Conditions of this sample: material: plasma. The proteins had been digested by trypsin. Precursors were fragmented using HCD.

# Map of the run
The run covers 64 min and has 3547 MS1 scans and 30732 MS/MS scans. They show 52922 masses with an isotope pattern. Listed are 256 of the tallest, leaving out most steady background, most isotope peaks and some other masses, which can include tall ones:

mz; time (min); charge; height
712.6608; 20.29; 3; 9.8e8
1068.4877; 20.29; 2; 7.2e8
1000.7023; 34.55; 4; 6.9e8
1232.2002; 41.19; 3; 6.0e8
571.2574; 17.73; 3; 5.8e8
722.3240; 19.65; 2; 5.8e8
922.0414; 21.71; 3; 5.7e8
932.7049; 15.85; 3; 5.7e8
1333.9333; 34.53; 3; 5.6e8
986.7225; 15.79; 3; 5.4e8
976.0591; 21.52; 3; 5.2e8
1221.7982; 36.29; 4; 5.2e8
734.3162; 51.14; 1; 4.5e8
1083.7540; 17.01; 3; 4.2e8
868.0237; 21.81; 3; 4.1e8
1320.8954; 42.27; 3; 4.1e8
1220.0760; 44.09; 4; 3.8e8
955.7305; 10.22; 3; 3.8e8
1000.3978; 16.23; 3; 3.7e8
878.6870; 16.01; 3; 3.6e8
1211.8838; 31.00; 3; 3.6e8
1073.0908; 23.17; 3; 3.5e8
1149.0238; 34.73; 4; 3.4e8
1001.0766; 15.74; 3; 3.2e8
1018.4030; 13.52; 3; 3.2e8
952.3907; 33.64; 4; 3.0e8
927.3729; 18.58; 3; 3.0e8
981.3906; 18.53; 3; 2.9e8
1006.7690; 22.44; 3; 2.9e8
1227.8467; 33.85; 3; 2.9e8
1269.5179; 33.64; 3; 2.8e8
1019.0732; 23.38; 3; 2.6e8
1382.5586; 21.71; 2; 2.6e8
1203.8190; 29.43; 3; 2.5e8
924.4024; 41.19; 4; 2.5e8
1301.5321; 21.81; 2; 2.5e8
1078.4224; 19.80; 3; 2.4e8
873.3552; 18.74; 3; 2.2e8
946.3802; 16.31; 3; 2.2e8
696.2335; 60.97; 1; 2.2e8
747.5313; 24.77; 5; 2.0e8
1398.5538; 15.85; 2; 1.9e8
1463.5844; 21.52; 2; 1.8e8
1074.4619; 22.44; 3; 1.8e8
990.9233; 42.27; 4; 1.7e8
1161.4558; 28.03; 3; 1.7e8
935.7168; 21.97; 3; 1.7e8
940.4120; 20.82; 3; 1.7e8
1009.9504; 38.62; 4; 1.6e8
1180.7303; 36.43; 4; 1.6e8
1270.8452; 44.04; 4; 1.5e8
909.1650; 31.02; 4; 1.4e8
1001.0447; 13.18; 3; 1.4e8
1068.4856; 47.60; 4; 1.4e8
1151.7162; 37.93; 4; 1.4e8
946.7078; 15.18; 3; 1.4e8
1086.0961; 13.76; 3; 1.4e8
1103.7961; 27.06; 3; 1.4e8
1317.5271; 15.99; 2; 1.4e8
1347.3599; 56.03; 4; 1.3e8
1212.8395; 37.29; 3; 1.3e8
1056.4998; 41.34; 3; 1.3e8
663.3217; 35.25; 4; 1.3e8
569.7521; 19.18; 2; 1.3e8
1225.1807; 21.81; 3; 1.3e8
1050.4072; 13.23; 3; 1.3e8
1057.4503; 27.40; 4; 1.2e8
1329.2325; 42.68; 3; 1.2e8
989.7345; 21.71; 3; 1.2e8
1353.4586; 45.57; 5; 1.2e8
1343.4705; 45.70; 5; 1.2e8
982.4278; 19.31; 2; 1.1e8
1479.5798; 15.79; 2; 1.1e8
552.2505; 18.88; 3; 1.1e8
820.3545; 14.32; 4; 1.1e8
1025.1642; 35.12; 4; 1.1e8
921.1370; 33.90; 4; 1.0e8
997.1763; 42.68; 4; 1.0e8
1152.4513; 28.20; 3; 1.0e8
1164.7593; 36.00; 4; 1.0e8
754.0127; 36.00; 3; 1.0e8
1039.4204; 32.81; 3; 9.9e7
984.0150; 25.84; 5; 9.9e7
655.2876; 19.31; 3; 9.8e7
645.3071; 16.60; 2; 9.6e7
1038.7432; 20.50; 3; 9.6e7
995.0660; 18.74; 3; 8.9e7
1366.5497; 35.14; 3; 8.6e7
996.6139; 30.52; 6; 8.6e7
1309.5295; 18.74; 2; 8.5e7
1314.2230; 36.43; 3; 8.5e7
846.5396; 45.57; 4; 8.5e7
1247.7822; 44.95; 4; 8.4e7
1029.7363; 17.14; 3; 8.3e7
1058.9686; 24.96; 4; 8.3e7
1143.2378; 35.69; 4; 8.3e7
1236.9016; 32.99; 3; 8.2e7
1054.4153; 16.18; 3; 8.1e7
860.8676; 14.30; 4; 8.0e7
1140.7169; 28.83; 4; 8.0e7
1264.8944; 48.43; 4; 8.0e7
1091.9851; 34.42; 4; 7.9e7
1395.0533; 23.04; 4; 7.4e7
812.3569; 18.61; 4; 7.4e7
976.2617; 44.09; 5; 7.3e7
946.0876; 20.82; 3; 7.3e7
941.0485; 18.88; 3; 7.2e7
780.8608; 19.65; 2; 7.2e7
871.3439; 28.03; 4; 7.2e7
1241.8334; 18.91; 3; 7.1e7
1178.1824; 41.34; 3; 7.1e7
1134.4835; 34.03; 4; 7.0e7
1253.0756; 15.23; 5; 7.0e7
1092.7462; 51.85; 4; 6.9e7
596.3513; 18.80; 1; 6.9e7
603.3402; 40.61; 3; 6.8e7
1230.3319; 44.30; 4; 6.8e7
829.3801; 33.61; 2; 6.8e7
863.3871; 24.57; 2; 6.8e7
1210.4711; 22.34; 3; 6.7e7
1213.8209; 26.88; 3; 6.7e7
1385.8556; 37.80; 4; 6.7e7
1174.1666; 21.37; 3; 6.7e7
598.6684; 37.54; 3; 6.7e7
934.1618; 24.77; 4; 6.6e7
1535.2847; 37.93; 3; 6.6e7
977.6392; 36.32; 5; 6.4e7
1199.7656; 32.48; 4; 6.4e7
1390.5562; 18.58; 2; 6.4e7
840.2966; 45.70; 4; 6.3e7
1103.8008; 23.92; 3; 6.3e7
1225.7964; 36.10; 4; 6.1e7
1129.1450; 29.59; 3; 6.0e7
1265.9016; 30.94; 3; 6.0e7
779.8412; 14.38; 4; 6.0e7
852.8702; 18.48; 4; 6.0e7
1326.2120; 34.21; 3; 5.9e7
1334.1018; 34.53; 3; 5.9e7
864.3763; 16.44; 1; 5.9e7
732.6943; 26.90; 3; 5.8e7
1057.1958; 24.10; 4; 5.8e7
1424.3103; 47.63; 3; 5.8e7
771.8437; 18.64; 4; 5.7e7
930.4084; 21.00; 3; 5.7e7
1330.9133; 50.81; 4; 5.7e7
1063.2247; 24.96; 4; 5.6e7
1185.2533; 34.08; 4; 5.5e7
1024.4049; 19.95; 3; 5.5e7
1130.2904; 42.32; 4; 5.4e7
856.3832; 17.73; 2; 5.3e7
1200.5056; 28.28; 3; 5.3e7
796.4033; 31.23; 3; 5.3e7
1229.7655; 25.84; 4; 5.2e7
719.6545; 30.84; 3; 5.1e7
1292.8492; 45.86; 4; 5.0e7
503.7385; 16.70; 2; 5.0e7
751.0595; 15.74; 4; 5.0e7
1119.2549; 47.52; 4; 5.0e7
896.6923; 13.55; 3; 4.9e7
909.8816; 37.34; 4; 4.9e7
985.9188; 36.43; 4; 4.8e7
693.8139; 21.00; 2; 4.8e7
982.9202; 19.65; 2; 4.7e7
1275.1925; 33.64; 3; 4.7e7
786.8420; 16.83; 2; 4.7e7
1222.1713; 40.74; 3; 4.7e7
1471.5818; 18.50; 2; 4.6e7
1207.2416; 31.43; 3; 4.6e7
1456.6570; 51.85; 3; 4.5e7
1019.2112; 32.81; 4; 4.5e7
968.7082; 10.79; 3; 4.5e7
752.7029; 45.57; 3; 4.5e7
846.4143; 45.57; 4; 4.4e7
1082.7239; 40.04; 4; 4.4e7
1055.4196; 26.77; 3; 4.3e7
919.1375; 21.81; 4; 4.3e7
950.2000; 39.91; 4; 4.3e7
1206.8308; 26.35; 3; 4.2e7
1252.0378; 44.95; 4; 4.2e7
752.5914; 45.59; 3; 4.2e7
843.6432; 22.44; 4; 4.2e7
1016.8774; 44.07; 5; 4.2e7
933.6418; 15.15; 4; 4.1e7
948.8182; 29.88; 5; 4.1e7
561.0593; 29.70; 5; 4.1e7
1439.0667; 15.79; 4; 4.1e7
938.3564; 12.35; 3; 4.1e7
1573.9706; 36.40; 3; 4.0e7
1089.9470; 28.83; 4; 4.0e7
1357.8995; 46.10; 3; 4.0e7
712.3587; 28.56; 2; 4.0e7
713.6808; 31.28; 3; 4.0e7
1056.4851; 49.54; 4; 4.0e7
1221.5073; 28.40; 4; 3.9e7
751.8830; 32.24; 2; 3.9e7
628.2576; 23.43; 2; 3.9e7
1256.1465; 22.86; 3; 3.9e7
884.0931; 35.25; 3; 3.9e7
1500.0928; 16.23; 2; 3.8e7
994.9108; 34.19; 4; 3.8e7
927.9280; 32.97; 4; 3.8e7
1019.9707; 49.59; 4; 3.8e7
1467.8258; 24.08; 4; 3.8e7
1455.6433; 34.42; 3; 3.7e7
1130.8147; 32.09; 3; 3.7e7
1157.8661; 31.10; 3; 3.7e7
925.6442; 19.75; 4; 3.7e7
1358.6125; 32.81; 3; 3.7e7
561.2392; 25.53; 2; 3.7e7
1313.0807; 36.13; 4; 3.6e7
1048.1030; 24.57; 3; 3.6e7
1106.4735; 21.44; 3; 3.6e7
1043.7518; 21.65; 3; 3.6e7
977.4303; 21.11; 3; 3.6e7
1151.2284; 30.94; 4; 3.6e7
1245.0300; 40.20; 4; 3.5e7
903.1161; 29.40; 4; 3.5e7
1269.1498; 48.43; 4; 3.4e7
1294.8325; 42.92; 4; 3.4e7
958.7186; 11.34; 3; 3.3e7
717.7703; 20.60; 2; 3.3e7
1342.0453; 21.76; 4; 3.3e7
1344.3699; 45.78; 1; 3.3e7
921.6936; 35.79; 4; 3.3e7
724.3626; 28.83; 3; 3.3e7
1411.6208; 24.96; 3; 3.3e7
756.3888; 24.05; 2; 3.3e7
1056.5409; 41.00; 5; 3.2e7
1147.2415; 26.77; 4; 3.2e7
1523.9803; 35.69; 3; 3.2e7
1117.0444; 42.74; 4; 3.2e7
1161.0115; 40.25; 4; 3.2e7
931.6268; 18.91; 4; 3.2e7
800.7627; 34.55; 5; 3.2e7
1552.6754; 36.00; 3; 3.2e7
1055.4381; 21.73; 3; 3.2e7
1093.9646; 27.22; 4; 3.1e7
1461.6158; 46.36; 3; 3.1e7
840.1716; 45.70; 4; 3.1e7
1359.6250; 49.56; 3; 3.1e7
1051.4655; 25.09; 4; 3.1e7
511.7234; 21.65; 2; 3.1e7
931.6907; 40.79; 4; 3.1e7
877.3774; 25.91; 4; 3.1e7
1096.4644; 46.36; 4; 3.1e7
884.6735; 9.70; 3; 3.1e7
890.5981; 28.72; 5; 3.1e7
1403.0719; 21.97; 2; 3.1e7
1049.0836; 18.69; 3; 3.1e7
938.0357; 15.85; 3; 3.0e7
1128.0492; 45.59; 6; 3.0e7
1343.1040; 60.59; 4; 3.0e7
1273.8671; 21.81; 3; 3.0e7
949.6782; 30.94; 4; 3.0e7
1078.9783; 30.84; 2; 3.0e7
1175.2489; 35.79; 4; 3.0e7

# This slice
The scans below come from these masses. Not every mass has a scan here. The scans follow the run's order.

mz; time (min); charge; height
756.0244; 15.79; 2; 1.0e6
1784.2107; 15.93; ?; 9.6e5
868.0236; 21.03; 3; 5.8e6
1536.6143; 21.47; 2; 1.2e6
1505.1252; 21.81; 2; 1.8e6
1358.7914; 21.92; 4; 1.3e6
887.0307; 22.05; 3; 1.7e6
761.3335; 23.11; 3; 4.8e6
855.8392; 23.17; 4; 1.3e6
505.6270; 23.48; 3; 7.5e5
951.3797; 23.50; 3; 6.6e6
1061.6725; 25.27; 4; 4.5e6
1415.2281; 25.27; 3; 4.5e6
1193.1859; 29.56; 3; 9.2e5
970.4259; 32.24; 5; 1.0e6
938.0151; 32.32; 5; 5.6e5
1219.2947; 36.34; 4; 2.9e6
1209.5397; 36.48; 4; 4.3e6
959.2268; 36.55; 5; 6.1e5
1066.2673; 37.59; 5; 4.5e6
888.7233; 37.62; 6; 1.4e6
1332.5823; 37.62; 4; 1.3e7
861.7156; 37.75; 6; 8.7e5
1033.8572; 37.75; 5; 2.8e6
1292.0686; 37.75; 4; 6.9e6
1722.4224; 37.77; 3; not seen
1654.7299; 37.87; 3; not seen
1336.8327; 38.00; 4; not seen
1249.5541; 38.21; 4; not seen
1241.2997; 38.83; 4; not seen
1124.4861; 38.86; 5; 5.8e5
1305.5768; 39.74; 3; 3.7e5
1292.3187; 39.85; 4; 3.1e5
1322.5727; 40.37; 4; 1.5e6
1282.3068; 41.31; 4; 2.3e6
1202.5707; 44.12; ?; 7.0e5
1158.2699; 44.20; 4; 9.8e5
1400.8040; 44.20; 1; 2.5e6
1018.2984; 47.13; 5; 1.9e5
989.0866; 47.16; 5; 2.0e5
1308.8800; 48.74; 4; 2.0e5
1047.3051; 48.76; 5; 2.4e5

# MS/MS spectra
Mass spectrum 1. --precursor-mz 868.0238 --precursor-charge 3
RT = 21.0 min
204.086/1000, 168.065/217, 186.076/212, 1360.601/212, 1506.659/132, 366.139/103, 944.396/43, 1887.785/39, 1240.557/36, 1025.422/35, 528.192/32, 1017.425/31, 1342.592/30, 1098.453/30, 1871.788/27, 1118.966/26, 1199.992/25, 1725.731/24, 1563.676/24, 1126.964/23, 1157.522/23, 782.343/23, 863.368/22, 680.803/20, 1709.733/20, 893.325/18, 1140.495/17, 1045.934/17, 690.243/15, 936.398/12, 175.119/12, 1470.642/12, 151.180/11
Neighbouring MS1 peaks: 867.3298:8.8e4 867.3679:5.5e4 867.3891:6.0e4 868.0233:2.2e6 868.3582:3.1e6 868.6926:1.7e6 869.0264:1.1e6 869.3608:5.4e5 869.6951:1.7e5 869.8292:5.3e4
Peaks accounted for: -
Proposed peptide: unknown

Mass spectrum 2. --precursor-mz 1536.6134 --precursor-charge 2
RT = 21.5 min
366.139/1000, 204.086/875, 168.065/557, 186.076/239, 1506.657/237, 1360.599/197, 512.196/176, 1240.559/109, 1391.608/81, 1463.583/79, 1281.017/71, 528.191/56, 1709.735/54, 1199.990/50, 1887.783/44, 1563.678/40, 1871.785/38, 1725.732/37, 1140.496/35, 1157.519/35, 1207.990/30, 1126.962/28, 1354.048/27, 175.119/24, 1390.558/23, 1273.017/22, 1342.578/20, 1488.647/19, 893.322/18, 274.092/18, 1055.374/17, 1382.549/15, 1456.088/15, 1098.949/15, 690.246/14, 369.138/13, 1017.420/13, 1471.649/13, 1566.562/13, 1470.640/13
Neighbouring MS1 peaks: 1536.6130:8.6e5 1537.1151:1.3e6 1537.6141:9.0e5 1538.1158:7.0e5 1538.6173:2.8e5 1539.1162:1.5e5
Peaks accounted for: -
Proposed peptide: unassigned

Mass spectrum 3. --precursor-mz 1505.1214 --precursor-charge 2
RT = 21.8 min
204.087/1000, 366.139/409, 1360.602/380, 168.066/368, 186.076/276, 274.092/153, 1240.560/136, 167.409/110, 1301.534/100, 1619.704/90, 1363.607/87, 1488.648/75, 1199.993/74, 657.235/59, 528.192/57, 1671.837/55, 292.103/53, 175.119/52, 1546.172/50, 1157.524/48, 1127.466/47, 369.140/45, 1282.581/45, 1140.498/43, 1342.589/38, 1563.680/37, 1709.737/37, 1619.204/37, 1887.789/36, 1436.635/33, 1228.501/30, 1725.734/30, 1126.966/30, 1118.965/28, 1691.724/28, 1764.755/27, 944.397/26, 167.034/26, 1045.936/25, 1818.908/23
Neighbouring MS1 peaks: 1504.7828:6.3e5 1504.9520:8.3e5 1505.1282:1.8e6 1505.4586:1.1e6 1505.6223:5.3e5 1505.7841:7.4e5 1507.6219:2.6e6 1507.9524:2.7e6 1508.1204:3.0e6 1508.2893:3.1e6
Peaks accounted for: -
Proposed peptide: none found

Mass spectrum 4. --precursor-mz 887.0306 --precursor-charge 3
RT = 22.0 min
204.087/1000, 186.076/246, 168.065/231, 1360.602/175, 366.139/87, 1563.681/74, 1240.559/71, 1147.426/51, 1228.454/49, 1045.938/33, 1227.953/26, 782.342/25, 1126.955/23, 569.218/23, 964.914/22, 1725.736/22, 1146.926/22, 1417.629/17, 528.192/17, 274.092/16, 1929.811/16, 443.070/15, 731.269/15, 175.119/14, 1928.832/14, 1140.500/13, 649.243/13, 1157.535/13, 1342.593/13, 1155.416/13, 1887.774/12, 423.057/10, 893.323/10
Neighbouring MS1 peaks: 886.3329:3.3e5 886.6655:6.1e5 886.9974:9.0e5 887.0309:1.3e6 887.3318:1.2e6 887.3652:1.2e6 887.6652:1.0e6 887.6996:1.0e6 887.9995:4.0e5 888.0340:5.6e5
Peaks accounted for: -
Proposed peptide: unknown

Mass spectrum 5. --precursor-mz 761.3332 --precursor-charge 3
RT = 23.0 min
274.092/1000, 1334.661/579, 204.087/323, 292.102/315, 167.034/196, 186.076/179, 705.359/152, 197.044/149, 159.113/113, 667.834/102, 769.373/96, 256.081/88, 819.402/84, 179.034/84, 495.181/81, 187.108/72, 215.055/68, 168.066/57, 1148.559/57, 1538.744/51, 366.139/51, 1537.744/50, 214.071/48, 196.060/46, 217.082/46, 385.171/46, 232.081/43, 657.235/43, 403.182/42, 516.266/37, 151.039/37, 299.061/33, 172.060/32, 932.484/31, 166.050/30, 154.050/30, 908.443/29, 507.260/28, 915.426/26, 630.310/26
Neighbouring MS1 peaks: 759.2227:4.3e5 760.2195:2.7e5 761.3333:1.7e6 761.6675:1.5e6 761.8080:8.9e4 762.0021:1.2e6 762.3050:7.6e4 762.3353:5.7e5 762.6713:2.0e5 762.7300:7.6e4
Peaks accounted for: 507.260 is y4, 705.359 is y6, 819.402 is y7, 932.484 is y8, 1148.559 is y10, 187.108 is b2, 403.182 is b4, 516.266 is b5, 630.310 is b6, 385.171 is b4-H2O, 159.113 is a2, 168.066 is HexNAc-2H2O, 186.076 is HexNAc-H2O, 204.087 is HexNAc, 274.092 is NeuAc-H2O, 292.102 is NeuAc, 366.139 is HexHexNAc, 657.235 is HexHexNAcNeuAc, 667.834 is Y0^2, 769.373 is Y1^2, 1334.661 is Y0, 1537.744 is Y1, 217.082 is internal SE, 1538.744 is Y1+i
Proposed peptide: SVSEINPTTQMK with O-linked sugar of composition HexNAc1Hex1NeuAc2 (+947.323 Da) (unlocalised) [0.90]

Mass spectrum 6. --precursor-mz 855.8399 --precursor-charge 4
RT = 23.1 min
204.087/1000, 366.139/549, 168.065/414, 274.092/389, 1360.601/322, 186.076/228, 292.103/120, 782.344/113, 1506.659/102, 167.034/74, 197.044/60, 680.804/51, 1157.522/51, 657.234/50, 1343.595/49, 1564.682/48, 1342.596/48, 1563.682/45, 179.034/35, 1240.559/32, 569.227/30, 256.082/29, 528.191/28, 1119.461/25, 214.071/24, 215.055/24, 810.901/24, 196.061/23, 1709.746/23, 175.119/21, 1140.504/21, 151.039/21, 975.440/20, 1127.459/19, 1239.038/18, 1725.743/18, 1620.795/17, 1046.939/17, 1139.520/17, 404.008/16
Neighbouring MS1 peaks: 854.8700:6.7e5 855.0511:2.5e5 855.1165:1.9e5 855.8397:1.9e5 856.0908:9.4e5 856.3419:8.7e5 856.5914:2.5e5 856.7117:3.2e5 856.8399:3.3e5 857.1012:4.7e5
Peaks accounted for: -
Proposed peptide: no confident match

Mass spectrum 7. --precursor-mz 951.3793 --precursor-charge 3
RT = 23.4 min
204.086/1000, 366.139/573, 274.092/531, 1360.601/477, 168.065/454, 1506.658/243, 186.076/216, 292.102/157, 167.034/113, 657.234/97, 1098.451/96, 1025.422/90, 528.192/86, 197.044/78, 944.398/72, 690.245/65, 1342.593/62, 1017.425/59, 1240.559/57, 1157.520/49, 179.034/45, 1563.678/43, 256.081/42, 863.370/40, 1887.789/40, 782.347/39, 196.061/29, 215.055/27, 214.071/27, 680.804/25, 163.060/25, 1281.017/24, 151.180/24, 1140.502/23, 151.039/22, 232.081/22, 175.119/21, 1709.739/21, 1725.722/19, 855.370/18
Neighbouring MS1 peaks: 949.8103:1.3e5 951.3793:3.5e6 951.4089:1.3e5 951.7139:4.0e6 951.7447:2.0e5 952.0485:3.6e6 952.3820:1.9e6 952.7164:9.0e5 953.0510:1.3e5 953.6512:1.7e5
Peaks accounted for: -
Proposed peptide: no peptide assigned

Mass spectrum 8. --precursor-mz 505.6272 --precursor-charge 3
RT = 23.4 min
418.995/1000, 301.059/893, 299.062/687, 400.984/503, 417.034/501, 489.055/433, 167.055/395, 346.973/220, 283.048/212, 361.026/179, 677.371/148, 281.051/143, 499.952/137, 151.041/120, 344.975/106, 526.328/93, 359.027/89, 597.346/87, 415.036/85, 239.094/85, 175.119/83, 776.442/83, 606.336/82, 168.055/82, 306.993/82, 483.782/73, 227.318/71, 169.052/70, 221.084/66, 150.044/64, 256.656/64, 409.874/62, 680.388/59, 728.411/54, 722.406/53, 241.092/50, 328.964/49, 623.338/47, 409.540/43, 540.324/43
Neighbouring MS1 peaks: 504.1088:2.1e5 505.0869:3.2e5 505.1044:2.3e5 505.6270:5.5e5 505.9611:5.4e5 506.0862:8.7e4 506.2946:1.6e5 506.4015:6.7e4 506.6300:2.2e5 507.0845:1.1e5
Peaks accounted for: 175.119 is y1, 606.336 is y5, 677.371 is y6, 776.442 is y7, 256.656 is b4^2, 483.782 is b9^2, 540.324 is b10^2, 597.346 is b11^2, 623.338 is b5-NH3, 722.406 is b6-NH3, 499.952 is p-NH3^3
Proposed peptide: RAQRQVVAGLNFR [0.90]

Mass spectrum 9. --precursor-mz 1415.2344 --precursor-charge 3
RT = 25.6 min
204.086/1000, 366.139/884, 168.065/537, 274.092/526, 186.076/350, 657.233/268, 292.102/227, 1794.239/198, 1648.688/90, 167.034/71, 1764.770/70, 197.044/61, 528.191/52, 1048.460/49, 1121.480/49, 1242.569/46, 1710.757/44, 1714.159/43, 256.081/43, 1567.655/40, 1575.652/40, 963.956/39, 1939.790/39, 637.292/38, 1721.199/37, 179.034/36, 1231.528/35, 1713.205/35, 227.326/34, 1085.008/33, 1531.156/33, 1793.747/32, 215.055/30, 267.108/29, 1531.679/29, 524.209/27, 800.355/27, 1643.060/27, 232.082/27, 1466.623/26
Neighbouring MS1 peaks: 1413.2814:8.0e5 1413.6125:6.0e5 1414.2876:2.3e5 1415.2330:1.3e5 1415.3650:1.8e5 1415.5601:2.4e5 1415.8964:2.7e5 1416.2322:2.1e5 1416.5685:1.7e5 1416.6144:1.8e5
Peaks accounted for: 267.108 is b2, 524.209 is b5, 637.292 is b6, 800.355 is b7, 168.065 is HexNAc-2H2O, 186.076 is HexNAc-H2O, 204.086 is HexNAc, 274.092 is NeuAc-H2O, 292.102 is NeuAc, 366.139 is HexHexNAc, 528.191 is Hex2HexNAc, 657.233 is HexHexNAcNeuAc, 1048.460 is Y1^2, 1121.480 is Y1+Fuc^2
Proposed peptide: EHEGAIYPDN(HexNAc4Hex5Fuc1NeuAc2)TTDFQR [0.90]

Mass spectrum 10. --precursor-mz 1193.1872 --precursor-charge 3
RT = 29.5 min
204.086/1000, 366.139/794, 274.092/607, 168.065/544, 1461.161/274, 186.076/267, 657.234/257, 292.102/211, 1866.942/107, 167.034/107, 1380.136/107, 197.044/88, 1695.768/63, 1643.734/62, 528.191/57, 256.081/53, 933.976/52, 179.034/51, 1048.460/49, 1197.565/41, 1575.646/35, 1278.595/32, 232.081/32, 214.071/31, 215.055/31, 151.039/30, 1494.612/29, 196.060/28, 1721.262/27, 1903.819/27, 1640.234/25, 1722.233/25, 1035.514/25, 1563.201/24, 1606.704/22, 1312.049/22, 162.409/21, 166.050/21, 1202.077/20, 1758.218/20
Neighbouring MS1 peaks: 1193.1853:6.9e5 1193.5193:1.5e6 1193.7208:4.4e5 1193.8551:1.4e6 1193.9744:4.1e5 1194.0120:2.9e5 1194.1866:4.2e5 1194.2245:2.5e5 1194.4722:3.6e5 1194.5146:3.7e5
Peaks accounted for: -
Proposed peptide: no confident match

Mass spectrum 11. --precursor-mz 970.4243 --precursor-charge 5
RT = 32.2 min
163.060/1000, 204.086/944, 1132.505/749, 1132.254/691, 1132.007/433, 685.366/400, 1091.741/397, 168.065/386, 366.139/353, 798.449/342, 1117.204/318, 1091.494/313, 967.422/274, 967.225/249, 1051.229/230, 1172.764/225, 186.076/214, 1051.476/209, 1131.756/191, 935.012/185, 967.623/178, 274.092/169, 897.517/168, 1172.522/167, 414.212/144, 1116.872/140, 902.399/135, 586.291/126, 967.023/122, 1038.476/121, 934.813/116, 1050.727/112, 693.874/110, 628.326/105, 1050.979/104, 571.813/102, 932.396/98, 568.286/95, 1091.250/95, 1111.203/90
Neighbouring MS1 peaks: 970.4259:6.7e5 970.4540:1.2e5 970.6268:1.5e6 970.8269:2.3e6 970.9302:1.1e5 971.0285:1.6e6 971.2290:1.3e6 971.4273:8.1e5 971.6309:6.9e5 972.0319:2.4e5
Peaks accounted for: -
Proposed peptide: unknown

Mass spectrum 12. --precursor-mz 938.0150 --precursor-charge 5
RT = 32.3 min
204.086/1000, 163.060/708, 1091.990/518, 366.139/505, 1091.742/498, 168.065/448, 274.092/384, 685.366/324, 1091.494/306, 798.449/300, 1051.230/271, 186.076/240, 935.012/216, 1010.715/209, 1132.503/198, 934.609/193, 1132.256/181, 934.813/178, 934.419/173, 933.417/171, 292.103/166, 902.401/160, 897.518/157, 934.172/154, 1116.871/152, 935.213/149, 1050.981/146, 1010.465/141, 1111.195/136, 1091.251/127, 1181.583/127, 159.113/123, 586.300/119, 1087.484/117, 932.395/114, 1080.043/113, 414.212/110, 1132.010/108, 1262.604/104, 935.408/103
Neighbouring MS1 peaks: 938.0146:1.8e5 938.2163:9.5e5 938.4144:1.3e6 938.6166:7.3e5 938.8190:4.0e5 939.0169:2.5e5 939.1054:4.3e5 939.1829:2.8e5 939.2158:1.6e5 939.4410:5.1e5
Peaks accounted for: -
Proposed peptide: unknown

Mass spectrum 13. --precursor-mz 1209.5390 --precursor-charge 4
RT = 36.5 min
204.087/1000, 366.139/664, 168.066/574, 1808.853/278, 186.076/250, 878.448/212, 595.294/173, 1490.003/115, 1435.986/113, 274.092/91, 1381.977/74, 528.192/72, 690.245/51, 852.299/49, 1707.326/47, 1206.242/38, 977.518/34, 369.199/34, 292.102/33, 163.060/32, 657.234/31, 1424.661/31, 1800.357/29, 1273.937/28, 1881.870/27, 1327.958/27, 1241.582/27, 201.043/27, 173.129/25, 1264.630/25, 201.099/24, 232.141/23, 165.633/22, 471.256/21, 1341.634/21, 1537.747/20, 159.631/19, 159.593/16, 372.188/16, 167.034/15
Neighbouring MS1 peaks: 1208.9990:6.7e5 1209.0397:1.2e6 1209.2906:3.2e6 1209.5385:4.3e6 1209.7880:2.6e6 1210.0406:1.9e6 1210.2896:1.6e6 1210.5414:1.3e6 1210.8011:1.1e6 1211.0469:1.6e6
Peaks accounted for: 232.141 is y2, 369.199 is y3, 595.294 is y5, 878.448 is y8, 977.518 is y9, 1264.630 is y12, 1424.661 is y13, 1537.747 is y14, 1881.870 is y17, 1241.582 is y23^2, 1341.634 is y25^2, 372.188 is b4, 471.256 is b5, 173.129 is a2, 168.066 is HexNAc-2H2O, 186.076 is HexNAc-H2O, 204.087 is HexNAc, 366.139 is HexHexNAc, 528.192 is Hex2HexNAc, 1206.242 is Y1^3, 1273.937 is Y2^3, 1327.958 is Y3^3, 1381.977 is Y4^3, 1435.986 is Y5^3, 1707.326 is Y0^2, 1808.853 is Y1^2
Proposed peptide: SLGNVNFTVSAEALESQELC(cam)GTEVPSVPEHGR, glycosylated (about 1419 Da of glycan, composition uncertain), taking the precursor as the M+2 isotope peak [0.90]

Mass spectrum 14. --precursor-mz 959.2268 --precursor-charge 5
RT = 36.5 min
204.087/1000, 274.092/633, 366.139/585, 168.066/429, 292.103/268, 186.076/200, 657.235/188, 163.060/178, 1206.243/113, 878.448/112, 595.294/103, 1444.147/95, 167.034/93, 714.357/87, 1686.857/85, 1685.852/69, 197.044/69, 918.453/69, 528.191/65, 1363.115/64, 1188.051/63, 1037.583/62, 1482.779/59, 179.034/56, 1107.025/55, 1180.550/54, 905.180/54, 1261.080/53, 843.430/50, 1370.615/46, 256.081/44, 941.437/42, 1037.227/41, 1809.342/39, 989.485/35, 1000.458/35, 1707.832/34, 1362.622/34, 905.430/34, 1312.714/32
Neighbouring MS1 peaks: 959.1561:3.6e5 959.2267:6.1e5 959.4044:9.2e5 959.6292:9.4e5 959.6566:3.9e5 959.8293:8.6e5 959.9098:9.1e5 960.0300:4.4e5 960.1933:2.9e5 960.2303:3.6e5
Peaks accounted for: -
Proposed peptide: unknown

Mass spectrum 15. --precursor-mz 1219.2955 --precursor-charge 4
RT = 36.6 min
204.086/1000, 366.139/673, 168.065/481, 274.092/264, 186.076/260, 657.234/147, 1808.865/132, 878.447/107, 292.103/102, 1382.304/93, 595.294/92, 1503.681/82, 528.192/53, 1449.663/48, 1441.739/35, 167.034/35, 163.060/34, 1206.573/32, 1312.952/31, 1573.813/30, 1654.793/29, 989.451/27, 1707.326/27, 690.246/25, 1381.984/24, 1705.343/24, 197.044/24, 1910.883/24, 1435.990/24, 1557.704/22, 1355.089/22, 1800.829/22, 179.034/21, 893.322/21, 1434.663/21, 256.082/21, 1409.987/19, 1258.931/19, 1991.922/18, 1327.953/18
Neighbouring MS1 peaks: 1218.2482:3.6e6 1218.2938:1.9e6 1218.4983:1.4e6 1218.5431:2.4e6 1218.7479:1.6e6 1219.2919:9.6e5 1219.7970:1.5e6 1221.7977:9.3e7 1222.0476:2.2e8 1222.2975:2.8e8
Peaks accounted for: -
Proposed peptide: unassigned

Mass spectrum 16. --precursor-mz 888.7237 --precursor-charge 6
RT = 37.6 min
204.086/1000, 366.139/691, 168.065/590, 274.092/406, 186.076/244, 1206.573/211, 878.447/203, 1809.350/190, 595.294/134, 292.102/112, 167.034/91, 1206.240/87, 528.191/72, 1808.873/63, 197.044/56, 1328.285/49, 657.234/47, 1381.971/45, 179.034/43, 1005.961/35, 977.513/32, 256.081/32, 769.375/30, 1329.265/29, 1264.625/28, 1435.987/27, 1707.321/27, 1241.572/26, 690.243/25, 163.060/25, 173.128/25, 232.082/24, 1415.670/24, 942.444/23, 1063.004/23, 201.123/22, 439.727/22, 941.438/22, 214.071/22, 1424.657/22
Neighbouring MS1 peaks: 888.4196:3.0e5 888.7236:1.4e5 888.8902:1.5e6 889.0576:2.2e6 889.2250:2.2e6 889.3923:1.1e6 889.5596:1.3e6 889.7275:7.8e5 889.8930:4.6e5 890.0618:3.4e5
Peaks accounted for: 595.294 is y5, 878.447 is y8, 439.727 is y8^2, 977.513 is y9, 1264.625 is y12, 1424.657 is y13, 769.375 is y14^2, 941.438 is y17^2, 1005.961 is y18^2, 1241.572 is y23^2, 201.123 is b2, 173.128 is a2, 168.065 is HexNAc-2H2O, 186.076 is HexNAc-H2O, 204.086 is HexNAc, 274.092 is NeuAc-H2O, 292.102 is NeuAc, 366.139 is HexHexNAc, 528.191 is Hex2HexNAc, 657.234 is HexHexNAcNeuAc, 1206.240 is Y1^3, 1381.971 is Y4^3, 1435.987 is Y5^3, 1707.321 is Y0^2, 1206.573 is Y1^3+i
Proposed peptide: SLGNVNFTVSAEALESQELC(cam)GTEVPSVPEHGR with an N-glycan of about 1914 Da, composition not settled [0.90]

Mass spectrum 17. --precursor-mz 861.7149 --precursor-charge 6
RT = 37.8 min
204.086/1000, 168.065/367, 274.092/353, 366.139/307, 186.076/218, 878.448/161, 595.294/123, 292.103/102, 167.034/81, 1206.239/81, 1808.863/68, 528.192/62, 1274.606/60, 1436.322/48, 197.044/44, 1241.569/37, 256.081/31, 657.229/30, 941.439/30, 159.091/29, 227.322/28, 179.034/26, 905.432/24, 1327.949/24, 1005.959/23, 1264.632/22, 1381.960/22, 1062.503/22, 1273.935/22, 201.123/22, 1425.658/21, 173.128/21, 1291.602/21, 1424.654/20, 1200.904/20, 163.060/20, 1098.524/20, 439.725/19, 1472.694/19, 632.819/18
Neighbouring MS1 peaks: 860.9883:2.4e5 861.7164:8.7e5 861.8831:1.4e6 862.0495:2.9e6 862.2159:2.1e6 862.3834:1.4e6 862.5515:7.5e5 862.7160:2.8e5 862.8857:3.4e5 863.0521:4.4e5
Peaks accounted for: 595.294 is y5, 878.448 is y8, 439.725 is y8^2, 1264.632 is y12, 632.819 is y12^2, 1424.654 is y13, 941.439 is y17^2, 1005.959 is y18^2, 1062.503 is y19^2, 1241.569 is y23^2, 201.123 is b2, 173.128 is a2, 168.065 is HexNAc-2H2O, 186.076 is HexNAc-H2O, 204.086 is HexNAc, 274.092 is NeuAc-H2O, 292.103 is NeuAc, 366.139 is HexHexNAc, 528.192 is Hex2HexNAc, 657.229 is HexHexNAcNeuAc, 1206.239 is Y1^3, 1273.935 is Y2^3, 1327.949 is Y3^3, 1381.960 is Y4^3, 1808.863 is Y1^2, 1425.658 is y13+i
Proposed peptide: SLGNVNFTVSAEALESQELC(cam)GTEVPSVPEHGR plus an N-glycan near 1752 Da; its composition is open [0.90]

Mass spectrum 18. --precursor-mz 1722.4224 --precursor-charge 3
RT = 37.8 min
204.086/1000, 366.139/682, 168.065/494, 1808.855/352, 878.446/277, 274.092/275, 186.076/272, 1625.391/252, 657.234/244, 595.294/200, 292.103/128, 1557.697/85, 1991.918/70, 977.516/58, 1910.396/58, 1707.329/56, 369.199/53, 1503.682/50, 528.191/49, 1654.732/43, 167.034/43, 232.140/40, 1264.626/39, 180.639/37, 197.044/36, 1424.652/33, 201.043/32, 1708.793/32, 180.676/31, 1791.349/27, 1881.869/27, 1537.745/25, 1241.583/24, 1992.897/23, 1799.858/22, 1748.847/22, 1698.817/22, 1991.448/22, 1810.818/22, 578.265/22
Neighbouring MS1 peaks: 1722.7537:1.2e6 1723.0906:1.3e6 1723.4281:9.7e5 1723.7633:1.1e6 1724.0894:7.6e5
Peaks accounted for: 232.140 is y2, 369.199 is y3, 595.294 is y5, 878.446 is y8, 977.516 is y9, 1264.626 is y12, 1424.652 is y13, 1537.745 is y14, 1881.869 is y17, 1241.583 is y23^2, 578.265 is y5-NH3, 1992.897 is y18-H2O, 168.065 is HexNAc-2H2O, 186.076 is HexNAc-H2O, 204.086 is HexNAc, 274.092 is NeuAc-H2O, 292.103 is NeuAc, 366.139 is HexHexNAc, 528.191 is Hex2HexNAc, 657.234 is HexHexNAcNeuAc, 1707.329 is Y0^2, 1808.855 is Y1^2, 1910.396 is Y2^2
Proposed peptide: SLGNVNFTVSAEALESQELC(cam)GTEVPSVPEHGR with an N-glycan of about 1752 Da, composition not settled [0.90]

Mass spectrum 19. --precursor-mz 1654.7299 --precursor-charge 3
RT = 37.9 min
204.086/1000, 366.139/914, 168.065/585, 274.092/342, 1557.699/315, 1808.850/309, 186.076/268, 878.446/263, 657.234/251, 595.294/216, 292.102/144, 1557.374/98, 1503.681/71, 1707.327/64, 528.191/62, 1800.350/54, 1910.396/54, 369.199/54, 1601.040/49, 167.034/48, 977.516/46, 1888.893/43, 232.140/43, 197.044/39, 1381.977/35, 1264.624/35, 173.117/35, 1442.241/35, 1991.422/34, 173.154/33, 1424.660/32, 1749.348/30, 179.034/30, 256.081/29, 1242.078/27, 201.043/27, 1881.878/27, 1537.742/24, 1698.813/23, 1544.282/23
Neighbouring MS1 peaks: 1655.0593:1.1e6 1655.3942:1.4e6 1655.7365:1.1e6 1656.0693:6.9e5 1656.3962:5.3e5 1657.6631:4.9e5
Peaks accounted for: 232.140 is y2, 369.199 is y3, 595.294 is y5, 878.446 is y8, 977.516 is y9, 1264.624 is y12, 1424.660 is y13, 1537.742 is y14, 1881.878 is y17, 168.065 is HexNAc-2H2O, 186.076 is HexNAc-H2O, 204.086 is HexNAc, 274.092 is NeuAc-H2O, 292.102 is NeuAc, 366.139 is HexHexNAc, 528.191 is Hex2HexNAc, 657.234 is HexHexNAcNeuAc, 1381.977 is Y4^3, 1707.327 is Y0^2, 1808.850 is Y1^2, 1910.396 is Y2^2, 1991.422 is Y3^2
Proposed peptide: SLGNVNFTVSAEALESQELC(cam)GTEVPSVPEHGR, glycosylated (about 1549 Da of glycan, composition uncertain) [0.90]

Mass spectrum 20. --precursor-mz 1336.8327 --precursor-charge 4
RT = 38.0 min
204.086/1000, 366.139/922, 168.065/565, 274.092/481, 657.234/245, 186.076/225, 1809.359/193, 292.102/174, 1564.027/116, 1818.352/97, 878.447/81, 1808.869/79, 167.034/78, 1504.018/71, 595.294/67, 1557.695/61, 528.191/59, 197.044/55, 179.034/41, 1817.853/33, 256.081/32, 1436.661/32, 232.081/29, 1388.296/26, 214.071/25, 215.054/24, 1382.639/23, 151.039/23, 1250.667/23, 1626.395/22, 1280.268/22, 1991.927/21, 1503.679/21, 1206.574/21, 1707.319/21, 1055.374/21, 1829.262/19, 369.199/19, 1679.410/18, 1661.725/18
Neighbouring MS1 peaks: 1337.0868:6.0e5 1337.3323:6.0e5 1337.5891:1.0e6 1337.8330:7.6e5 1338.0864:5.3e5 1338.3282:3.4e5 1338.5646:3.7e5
Peaks accounted for: -
Proposed peptide: unidentified

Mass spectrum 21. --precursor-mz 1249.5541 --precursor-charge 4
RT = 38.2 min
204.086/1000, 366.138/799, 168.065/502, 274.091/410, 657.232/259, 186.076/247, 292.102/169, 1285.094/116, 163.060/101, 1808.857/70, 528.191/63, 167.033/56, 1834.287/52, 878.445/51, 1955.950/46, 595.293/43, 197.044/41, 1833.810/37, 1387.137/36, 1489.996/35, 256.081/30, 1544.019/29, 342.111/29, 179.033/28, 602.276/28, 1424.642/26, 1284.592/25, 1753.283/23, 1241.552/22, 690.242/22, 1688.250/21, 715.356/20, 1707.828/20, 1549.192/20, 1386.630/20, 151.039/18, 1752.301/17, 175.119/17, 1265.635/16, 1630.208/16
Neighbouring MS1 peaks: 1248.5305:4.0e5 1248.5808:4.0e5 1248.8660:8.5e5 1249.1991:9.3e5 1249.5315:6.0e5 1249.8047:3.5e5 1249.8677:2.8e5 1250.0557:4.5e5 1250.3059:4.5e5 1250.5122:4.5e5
Peaks accounted for: -
Proposed peptide: unknown

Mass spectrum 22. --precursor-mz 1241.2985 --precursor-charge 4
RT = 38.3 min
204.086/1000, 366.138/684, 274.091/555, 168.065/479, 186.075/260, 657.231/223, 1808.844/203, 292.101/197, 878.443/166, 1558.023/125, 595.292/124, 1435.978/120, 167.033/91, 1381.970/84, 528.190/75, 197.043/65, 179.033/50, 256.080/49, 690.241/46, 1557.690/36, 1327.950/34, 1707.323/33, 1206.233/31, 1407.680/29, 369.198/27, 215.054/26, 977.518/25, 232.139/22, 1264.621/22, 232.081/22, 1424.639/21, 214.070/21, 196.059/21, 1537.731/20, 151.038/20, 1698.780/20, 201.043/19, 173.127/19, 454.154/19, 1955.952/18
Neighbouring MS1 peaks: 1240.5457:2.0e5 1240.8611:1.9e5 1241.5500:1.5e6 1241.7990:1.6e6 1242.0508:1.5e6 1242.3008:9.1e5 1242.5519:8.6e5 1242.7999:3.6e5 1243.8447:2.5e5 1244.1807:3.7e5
Peaks accounted for: 232.139 is y2, 369.198 is y3, 595.292 is y5, 878.443 is y8, 977.518 is y9, 1264.621 is y12, 1424.639 is y13, 1537.731 is y14, 173.127 is a2, 168.065 is HexNAc-2H2O, 186.075 is HexNAc-H2O, 204.086 is HexNAc, 274.091 is NeuAc-H2O, 292.101 is NeuAc, 366.138 is HexHexNAc, 528.190 is Hex2HexNAc, 657.231 is HexHexNAcNeuAc, 1206.233 is Y1^3, 1327.950 is Y3^3, 1381.970 is Y4^3, 1435.978 is Y5^3, 1707.323 is Y0^2, 1808.844 is Y1^2
Proposed peptide: SLGNVNFTVSAEALESQELC(cam)GTEVPSVPEHGR carrying about 1549 Da of N-glycan of unsettled composition [0.90]

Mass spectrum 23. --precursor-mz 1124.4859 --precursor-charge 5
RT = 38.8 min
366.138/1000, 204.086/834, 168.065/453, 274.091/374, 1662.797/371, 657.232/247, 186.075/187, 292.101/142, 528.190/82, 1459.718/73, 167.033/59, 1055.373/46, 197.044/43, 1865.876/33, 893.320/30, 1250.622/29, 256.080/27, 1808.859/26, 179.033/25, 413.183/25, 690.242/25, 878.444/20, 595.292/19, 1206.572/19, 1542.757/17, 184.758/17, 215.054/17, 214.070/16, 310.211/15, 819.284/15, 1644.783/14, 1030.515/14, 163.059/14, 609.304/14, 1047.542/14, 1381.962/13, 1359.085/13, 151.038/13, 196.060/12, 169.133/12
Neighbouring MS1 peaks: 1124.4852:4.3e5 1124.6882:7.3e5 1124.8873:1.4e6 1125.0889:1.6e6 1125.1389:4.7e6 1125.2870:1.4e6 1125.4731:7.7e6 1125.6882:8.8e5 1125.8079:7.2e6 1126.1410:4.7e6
Peaks accounted for: -
Proposed peptide: not identified

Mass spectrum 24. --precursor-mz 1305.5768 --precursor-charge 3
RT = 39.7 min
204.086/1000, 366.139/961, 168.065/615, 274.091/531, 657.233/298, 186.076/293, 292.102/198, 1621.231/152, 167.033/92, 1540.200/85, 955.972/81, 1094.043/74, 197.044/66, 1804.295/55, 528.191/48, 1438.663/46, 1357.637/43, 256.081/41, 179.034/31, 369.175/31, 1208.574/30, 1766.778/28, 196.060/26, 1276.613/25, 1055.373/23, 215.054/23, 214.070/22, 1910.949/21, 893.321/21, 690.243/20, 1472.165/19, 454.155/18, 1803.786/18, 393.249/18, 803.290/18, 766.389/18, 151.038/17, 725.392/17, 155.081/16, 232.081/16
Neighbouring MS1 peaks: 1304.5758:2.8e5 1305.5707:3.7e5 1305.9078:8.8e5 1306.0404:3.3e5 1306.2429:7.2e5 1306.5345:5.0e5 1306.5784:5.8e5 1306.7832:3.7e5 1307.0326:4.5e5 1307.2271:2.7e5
Peaks accounted for: -
Proposed peptide: no confident match

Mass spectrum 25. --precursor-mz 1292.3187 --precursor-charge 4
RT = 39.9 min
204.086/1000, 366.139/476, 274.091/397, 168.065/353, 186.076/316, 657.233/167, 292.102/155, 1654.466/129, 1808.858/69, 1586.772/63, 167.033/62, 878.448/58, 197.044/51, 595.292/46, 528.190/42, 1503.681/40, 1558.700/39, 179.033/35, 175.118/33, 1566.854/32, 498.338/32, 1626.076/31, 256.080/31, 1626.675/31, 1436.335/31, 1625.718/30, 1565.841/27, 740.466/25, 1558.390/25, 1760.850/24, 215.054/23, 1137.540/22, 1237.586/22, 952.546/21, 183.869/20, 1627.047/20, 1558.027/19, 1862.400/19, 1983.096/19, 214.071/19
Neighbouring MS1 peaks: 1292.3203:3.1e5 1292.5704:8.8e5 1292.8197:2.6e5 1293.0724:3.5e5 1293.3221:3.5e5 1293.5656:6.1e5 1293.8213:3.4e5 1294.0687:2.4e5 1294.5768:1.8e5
Peaks accounted for: -
Proposed peptide: unknown

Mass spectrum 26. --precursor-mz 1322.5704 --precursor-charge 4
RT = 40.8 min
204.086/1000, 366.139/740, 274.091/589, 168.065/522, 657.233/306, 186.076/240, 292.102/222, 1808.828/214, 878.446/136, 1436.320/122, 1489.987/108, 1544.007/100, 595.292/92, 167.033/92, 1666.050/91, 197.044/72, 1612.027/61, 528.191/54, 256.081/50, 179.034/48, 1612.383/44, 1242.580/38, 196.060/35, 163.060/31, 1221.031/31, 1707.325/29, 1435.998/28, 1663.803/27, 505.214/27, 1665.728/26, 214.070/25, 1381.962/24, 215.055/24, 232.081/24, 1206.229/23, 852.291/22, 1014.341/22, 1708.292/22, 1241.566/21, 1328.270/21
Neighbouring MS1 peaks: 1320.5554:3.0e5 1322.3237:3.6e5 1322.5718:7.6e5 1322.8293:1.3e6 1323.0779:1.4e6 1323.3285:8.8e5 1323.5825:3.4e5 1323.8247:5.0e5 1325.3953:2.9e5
Peaks accounted for: -
Proposed peptide: not identified

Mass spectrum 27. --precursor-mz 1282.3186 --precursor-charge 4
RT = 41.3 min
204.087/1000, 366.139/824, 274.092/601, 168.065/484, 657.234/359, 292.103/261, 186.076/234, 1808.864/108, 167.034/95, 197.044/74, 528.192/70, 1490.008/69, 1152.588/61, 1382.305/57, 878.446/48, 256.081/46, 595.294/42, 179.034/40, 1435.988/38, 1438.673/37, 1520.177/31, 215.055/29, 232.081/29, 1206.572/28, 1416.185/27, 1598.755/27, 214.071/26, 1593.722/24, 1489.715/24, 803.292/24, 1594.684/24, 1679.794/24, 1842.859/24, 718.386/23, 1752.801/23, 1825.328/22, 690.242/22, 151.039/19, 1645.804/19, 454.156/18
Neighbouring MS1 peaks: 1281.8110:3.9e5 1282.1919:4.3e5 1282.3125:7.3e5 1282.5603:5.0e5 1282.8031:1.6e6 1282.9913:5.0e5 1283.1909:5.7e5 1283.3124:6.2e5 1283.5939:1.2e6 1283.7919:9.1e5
Peaks accounted for: -
Proposed peptide: unassigned

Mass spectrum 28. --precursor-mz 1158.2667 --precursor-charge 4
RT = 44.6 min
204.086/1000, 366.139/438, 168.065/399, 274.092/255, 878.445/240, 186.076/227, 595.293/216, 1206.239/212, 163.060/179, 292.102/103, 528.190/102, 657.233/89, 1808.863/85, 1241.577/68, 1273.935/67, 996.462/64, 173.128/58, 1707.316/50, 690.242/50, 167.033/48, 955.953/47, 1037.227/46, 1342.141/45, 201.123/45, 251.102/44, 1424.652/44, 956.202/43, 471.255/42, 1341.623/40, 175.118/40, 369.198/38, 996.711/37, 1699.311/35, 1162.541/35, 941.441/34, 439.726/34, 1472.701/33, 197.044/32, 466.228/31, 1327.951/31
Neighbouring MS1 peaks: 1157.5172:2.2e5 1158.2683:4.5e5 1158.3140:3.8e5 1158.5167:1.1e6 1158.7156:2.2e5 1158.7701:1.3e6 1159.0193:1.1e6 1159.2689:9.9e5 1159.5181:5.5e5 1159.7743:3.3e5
Peaks accounted for: 175.118 is y1, 369.198 is y3, 595.293 is y5, 878.445 is y8, 439.726 is y8^2, 1424.652 is y13, 941.441 is y17^2, 1162.541 is y21^2, 1241.577 is y23^2, 1341.623 is y25^2, 201.123 is b2, 471.255 is b5, 173.128 is a2, 168.065 is HexNAc-2H2O, 186.076 is HexNAc-H2O, 204.086 is HexNAc, 366.139 is HexHexNAc, 528.190 is Hex2HexNAc, 1206.239 is Y1^3, 1273.935 is Y2^3, 1327.951 is Y3^3, 1707.316 is Y0^2, 1808.863 is Y1^2
Proposed peptide: SLGNVNFTVSAEALESQELC(cam)GTEVPSVPEHGR with an N-glycan of about 1216 Da, composition not settled [0.90]

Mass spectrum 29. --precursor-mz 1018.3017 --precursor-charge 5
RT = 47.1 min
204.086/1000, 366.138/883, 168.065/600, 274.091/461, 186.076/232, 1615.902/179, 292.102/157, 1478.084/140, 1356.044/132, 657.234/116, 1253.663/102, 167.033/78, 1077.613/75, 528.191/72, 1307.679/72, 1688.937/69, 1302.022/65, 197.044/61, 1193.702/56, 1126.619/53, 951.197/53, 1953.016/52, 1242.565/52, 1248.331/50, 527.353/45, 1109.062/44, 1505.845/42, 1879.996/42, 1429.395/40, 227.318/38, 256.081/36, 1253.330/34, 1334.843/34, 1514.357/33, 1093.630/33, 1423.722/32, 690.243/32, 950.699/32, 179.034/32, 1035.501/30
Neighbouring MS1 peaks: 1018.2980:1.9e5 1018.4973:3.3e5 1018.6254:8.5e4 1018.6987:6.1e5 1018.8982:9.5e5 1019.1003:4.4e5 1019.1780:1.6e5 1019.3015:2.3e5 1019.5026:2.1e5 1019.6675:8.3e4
Peaks accounted for: -
Proposed peptide: none found

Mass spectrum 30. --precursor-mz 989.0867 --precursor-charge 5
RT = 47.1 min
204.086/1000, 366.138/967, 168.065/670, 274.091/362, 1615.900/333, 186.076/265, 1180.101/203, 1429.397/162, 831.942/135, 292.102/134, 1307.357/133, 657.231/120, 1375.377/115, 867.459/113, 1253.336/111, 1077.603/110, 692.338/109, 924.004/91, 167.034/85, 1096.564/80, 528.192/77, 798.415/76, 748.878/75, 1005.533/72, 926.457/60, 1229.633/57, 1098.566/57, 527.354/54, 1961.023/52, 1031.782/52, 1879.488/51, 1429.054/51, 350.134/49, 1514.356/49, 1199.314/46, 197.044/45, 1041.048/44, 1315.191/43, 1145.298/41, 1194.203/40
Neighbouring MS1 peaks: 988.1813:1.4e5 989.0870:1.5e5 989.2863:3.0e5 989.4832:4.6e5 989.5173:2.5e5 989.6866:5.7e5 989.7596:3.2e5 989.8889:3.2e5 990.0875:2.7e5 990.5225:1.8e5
Peaks accounted for: -
Proposed peptide: none found

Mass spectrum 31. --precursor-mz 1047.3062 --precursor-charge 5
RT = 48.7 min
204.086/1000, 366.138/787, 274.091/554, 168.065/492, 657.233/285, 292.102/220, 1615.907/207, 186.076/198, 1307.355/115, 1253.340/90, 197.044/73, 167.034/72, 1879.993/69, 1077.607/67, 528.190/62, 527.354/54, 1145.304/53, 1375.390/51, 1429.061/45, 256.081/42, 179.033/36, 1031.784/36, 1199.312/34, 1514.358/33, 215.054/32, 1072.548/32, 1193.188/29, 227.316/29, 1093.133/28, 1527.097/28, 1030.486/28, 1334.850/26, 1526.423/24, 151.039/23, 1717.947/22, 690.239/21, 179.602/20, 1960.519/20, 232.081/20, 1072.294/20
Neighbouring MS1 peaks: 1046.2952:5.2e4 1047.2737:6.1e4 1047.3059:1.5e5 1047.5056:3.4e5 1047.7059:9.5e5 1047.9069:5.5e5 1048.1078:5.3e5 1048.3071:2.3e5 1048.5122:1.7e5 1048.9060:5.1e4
Peaks accounted for: -
Proposed peptide: no peptide assigned

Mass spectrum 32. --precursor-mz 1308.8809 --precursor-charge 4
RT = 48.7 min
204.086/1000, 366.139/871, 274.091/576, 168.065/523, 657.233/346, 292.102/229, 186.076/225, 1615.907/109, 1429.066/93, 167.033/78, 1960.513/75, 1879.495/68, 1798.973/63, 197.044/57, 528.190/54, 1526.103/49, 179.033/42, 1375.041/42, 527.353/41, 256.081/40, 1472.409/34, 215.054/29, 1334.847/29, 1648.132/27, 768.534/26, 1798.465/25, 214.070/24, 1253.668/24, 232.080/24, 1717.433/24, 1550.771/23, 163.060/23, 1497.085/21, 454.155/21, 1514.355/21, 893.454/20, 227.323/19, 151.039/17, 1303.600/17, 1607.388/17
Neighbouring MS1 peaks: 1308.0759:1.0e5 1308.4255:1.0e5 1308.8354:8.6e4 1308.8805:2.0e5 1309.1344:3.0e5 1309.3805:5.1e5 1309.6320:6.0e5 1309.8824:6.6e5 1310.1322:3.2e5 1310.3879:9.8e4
Peaks accounted for: -
Proposed peptide: no confident match

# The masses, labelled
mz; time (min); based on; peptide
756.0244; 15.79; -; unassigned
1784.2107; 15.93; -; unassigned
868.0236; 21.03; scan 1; unassigned
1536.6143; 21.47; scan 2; unassigned
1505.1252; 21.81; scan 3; unassigned
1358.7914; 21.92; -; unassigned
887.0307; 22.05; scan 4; unassigned
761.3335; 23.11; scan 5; SVSEINPTTQMK and O-linked sugar of composition HexNAc1Hex1NeuAc2 (+947.323 Da), position not fixed by the fragments
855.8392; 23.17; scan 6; unassigned
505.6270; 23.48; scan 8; RAQRQVVAGLNFR
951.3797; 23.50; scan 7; unassigned
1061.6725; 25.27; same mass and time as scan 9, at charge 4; EHEGAIYPDN(HexNAc4Hex5Fuc1NeuAc2)TTDFQR
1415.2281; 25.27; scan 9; EHEGAIYPDN(HexNAc4Hex5Fuc1NeuAc2)TTDFQR
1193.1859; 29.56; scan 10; unassigned
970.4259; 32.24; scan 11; unassigned
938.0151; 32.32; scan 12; unassigned
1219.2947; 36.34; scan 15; unassigned
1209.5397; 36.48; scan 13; SLGNVNFTVSAEALESQELC(cam)GTEVPSVPEHGR carrying about 1419 Da of N-glycan of unsettled composition, taking the precursor as the M+2 isotope peak
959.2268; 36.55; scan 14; unassigned
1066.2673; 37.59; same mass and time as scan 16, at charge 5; SLGNVNFTVSAEALESQELC(cam)GTEVPSVPEHGR, glycosylated (about 1914 Da of glycan, composition uncertain)
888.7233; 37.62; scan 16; SLGNVNFTVSAEALESQELC(cam)GTEVPSVPEHGR with an N-glycan of about 1914 Da, composition not settled
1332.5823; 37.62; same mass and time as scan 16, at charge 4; SLGNVNFTVSAEALESQELC(cam)GTEVPSVPEHGR carrying about 1914 Da of N-glycan of unsettled composition
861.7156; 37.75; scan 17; SLGNVNFTVSAEALESQELC(cam)GTEVPSVPEHGR carrying about 1752 Da of N-glycan of unsettled composition
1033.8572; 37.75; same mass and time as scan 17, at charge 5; SLGNVNFTVSAEALESQELC(cam)GTEVPSVPEHGR plus an N-glycan near 1752 Da; its composition is open
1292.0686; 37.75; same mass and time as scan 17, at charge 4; SLGNVNFTVSAEALESQELC(cam)GTEVPSVPEHGR carrying about 1752 Da of N-glycan of unsettled composition
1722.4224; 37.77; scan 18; SLGNVNFTVSAEALESQELC(cam)GTEVPSVPEHGR, glycosylated (about 1752 Da of glycan, composition uncertain)
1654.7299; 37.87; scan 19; SLGNVNFTVSAEALESQELC(cam)GTEVPSVPEHGR carrying about 1549 Da of N-glycan of unsettled composition
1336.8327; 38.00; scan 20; unassigned
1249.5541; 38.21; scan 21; unassigned
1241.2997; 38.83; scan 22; SLGNVNFTVSAEALESQELC(cam)GTEVPSVPEHGR carrying about 1549 Da of N-glycan of unsettled composition
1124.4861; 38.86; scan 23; unassigned
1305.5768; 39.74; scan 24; unassigned
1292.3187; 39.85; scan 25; unassigned
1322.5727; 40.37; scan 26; unassigned
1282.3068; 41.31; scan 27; unassigned
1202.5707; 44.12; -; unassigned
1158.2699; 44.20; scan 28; SLGNVNFTVSAEALESQELC(cam)GTEVPSVPEHGR carrying about 1216 Da of N-glycan of unsettled composition
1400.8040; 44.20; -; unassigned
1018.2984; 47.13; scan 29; unassigned
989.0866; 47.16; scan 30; unassigned
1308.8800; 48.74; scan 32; unassigned
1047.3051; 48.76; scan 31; unassigned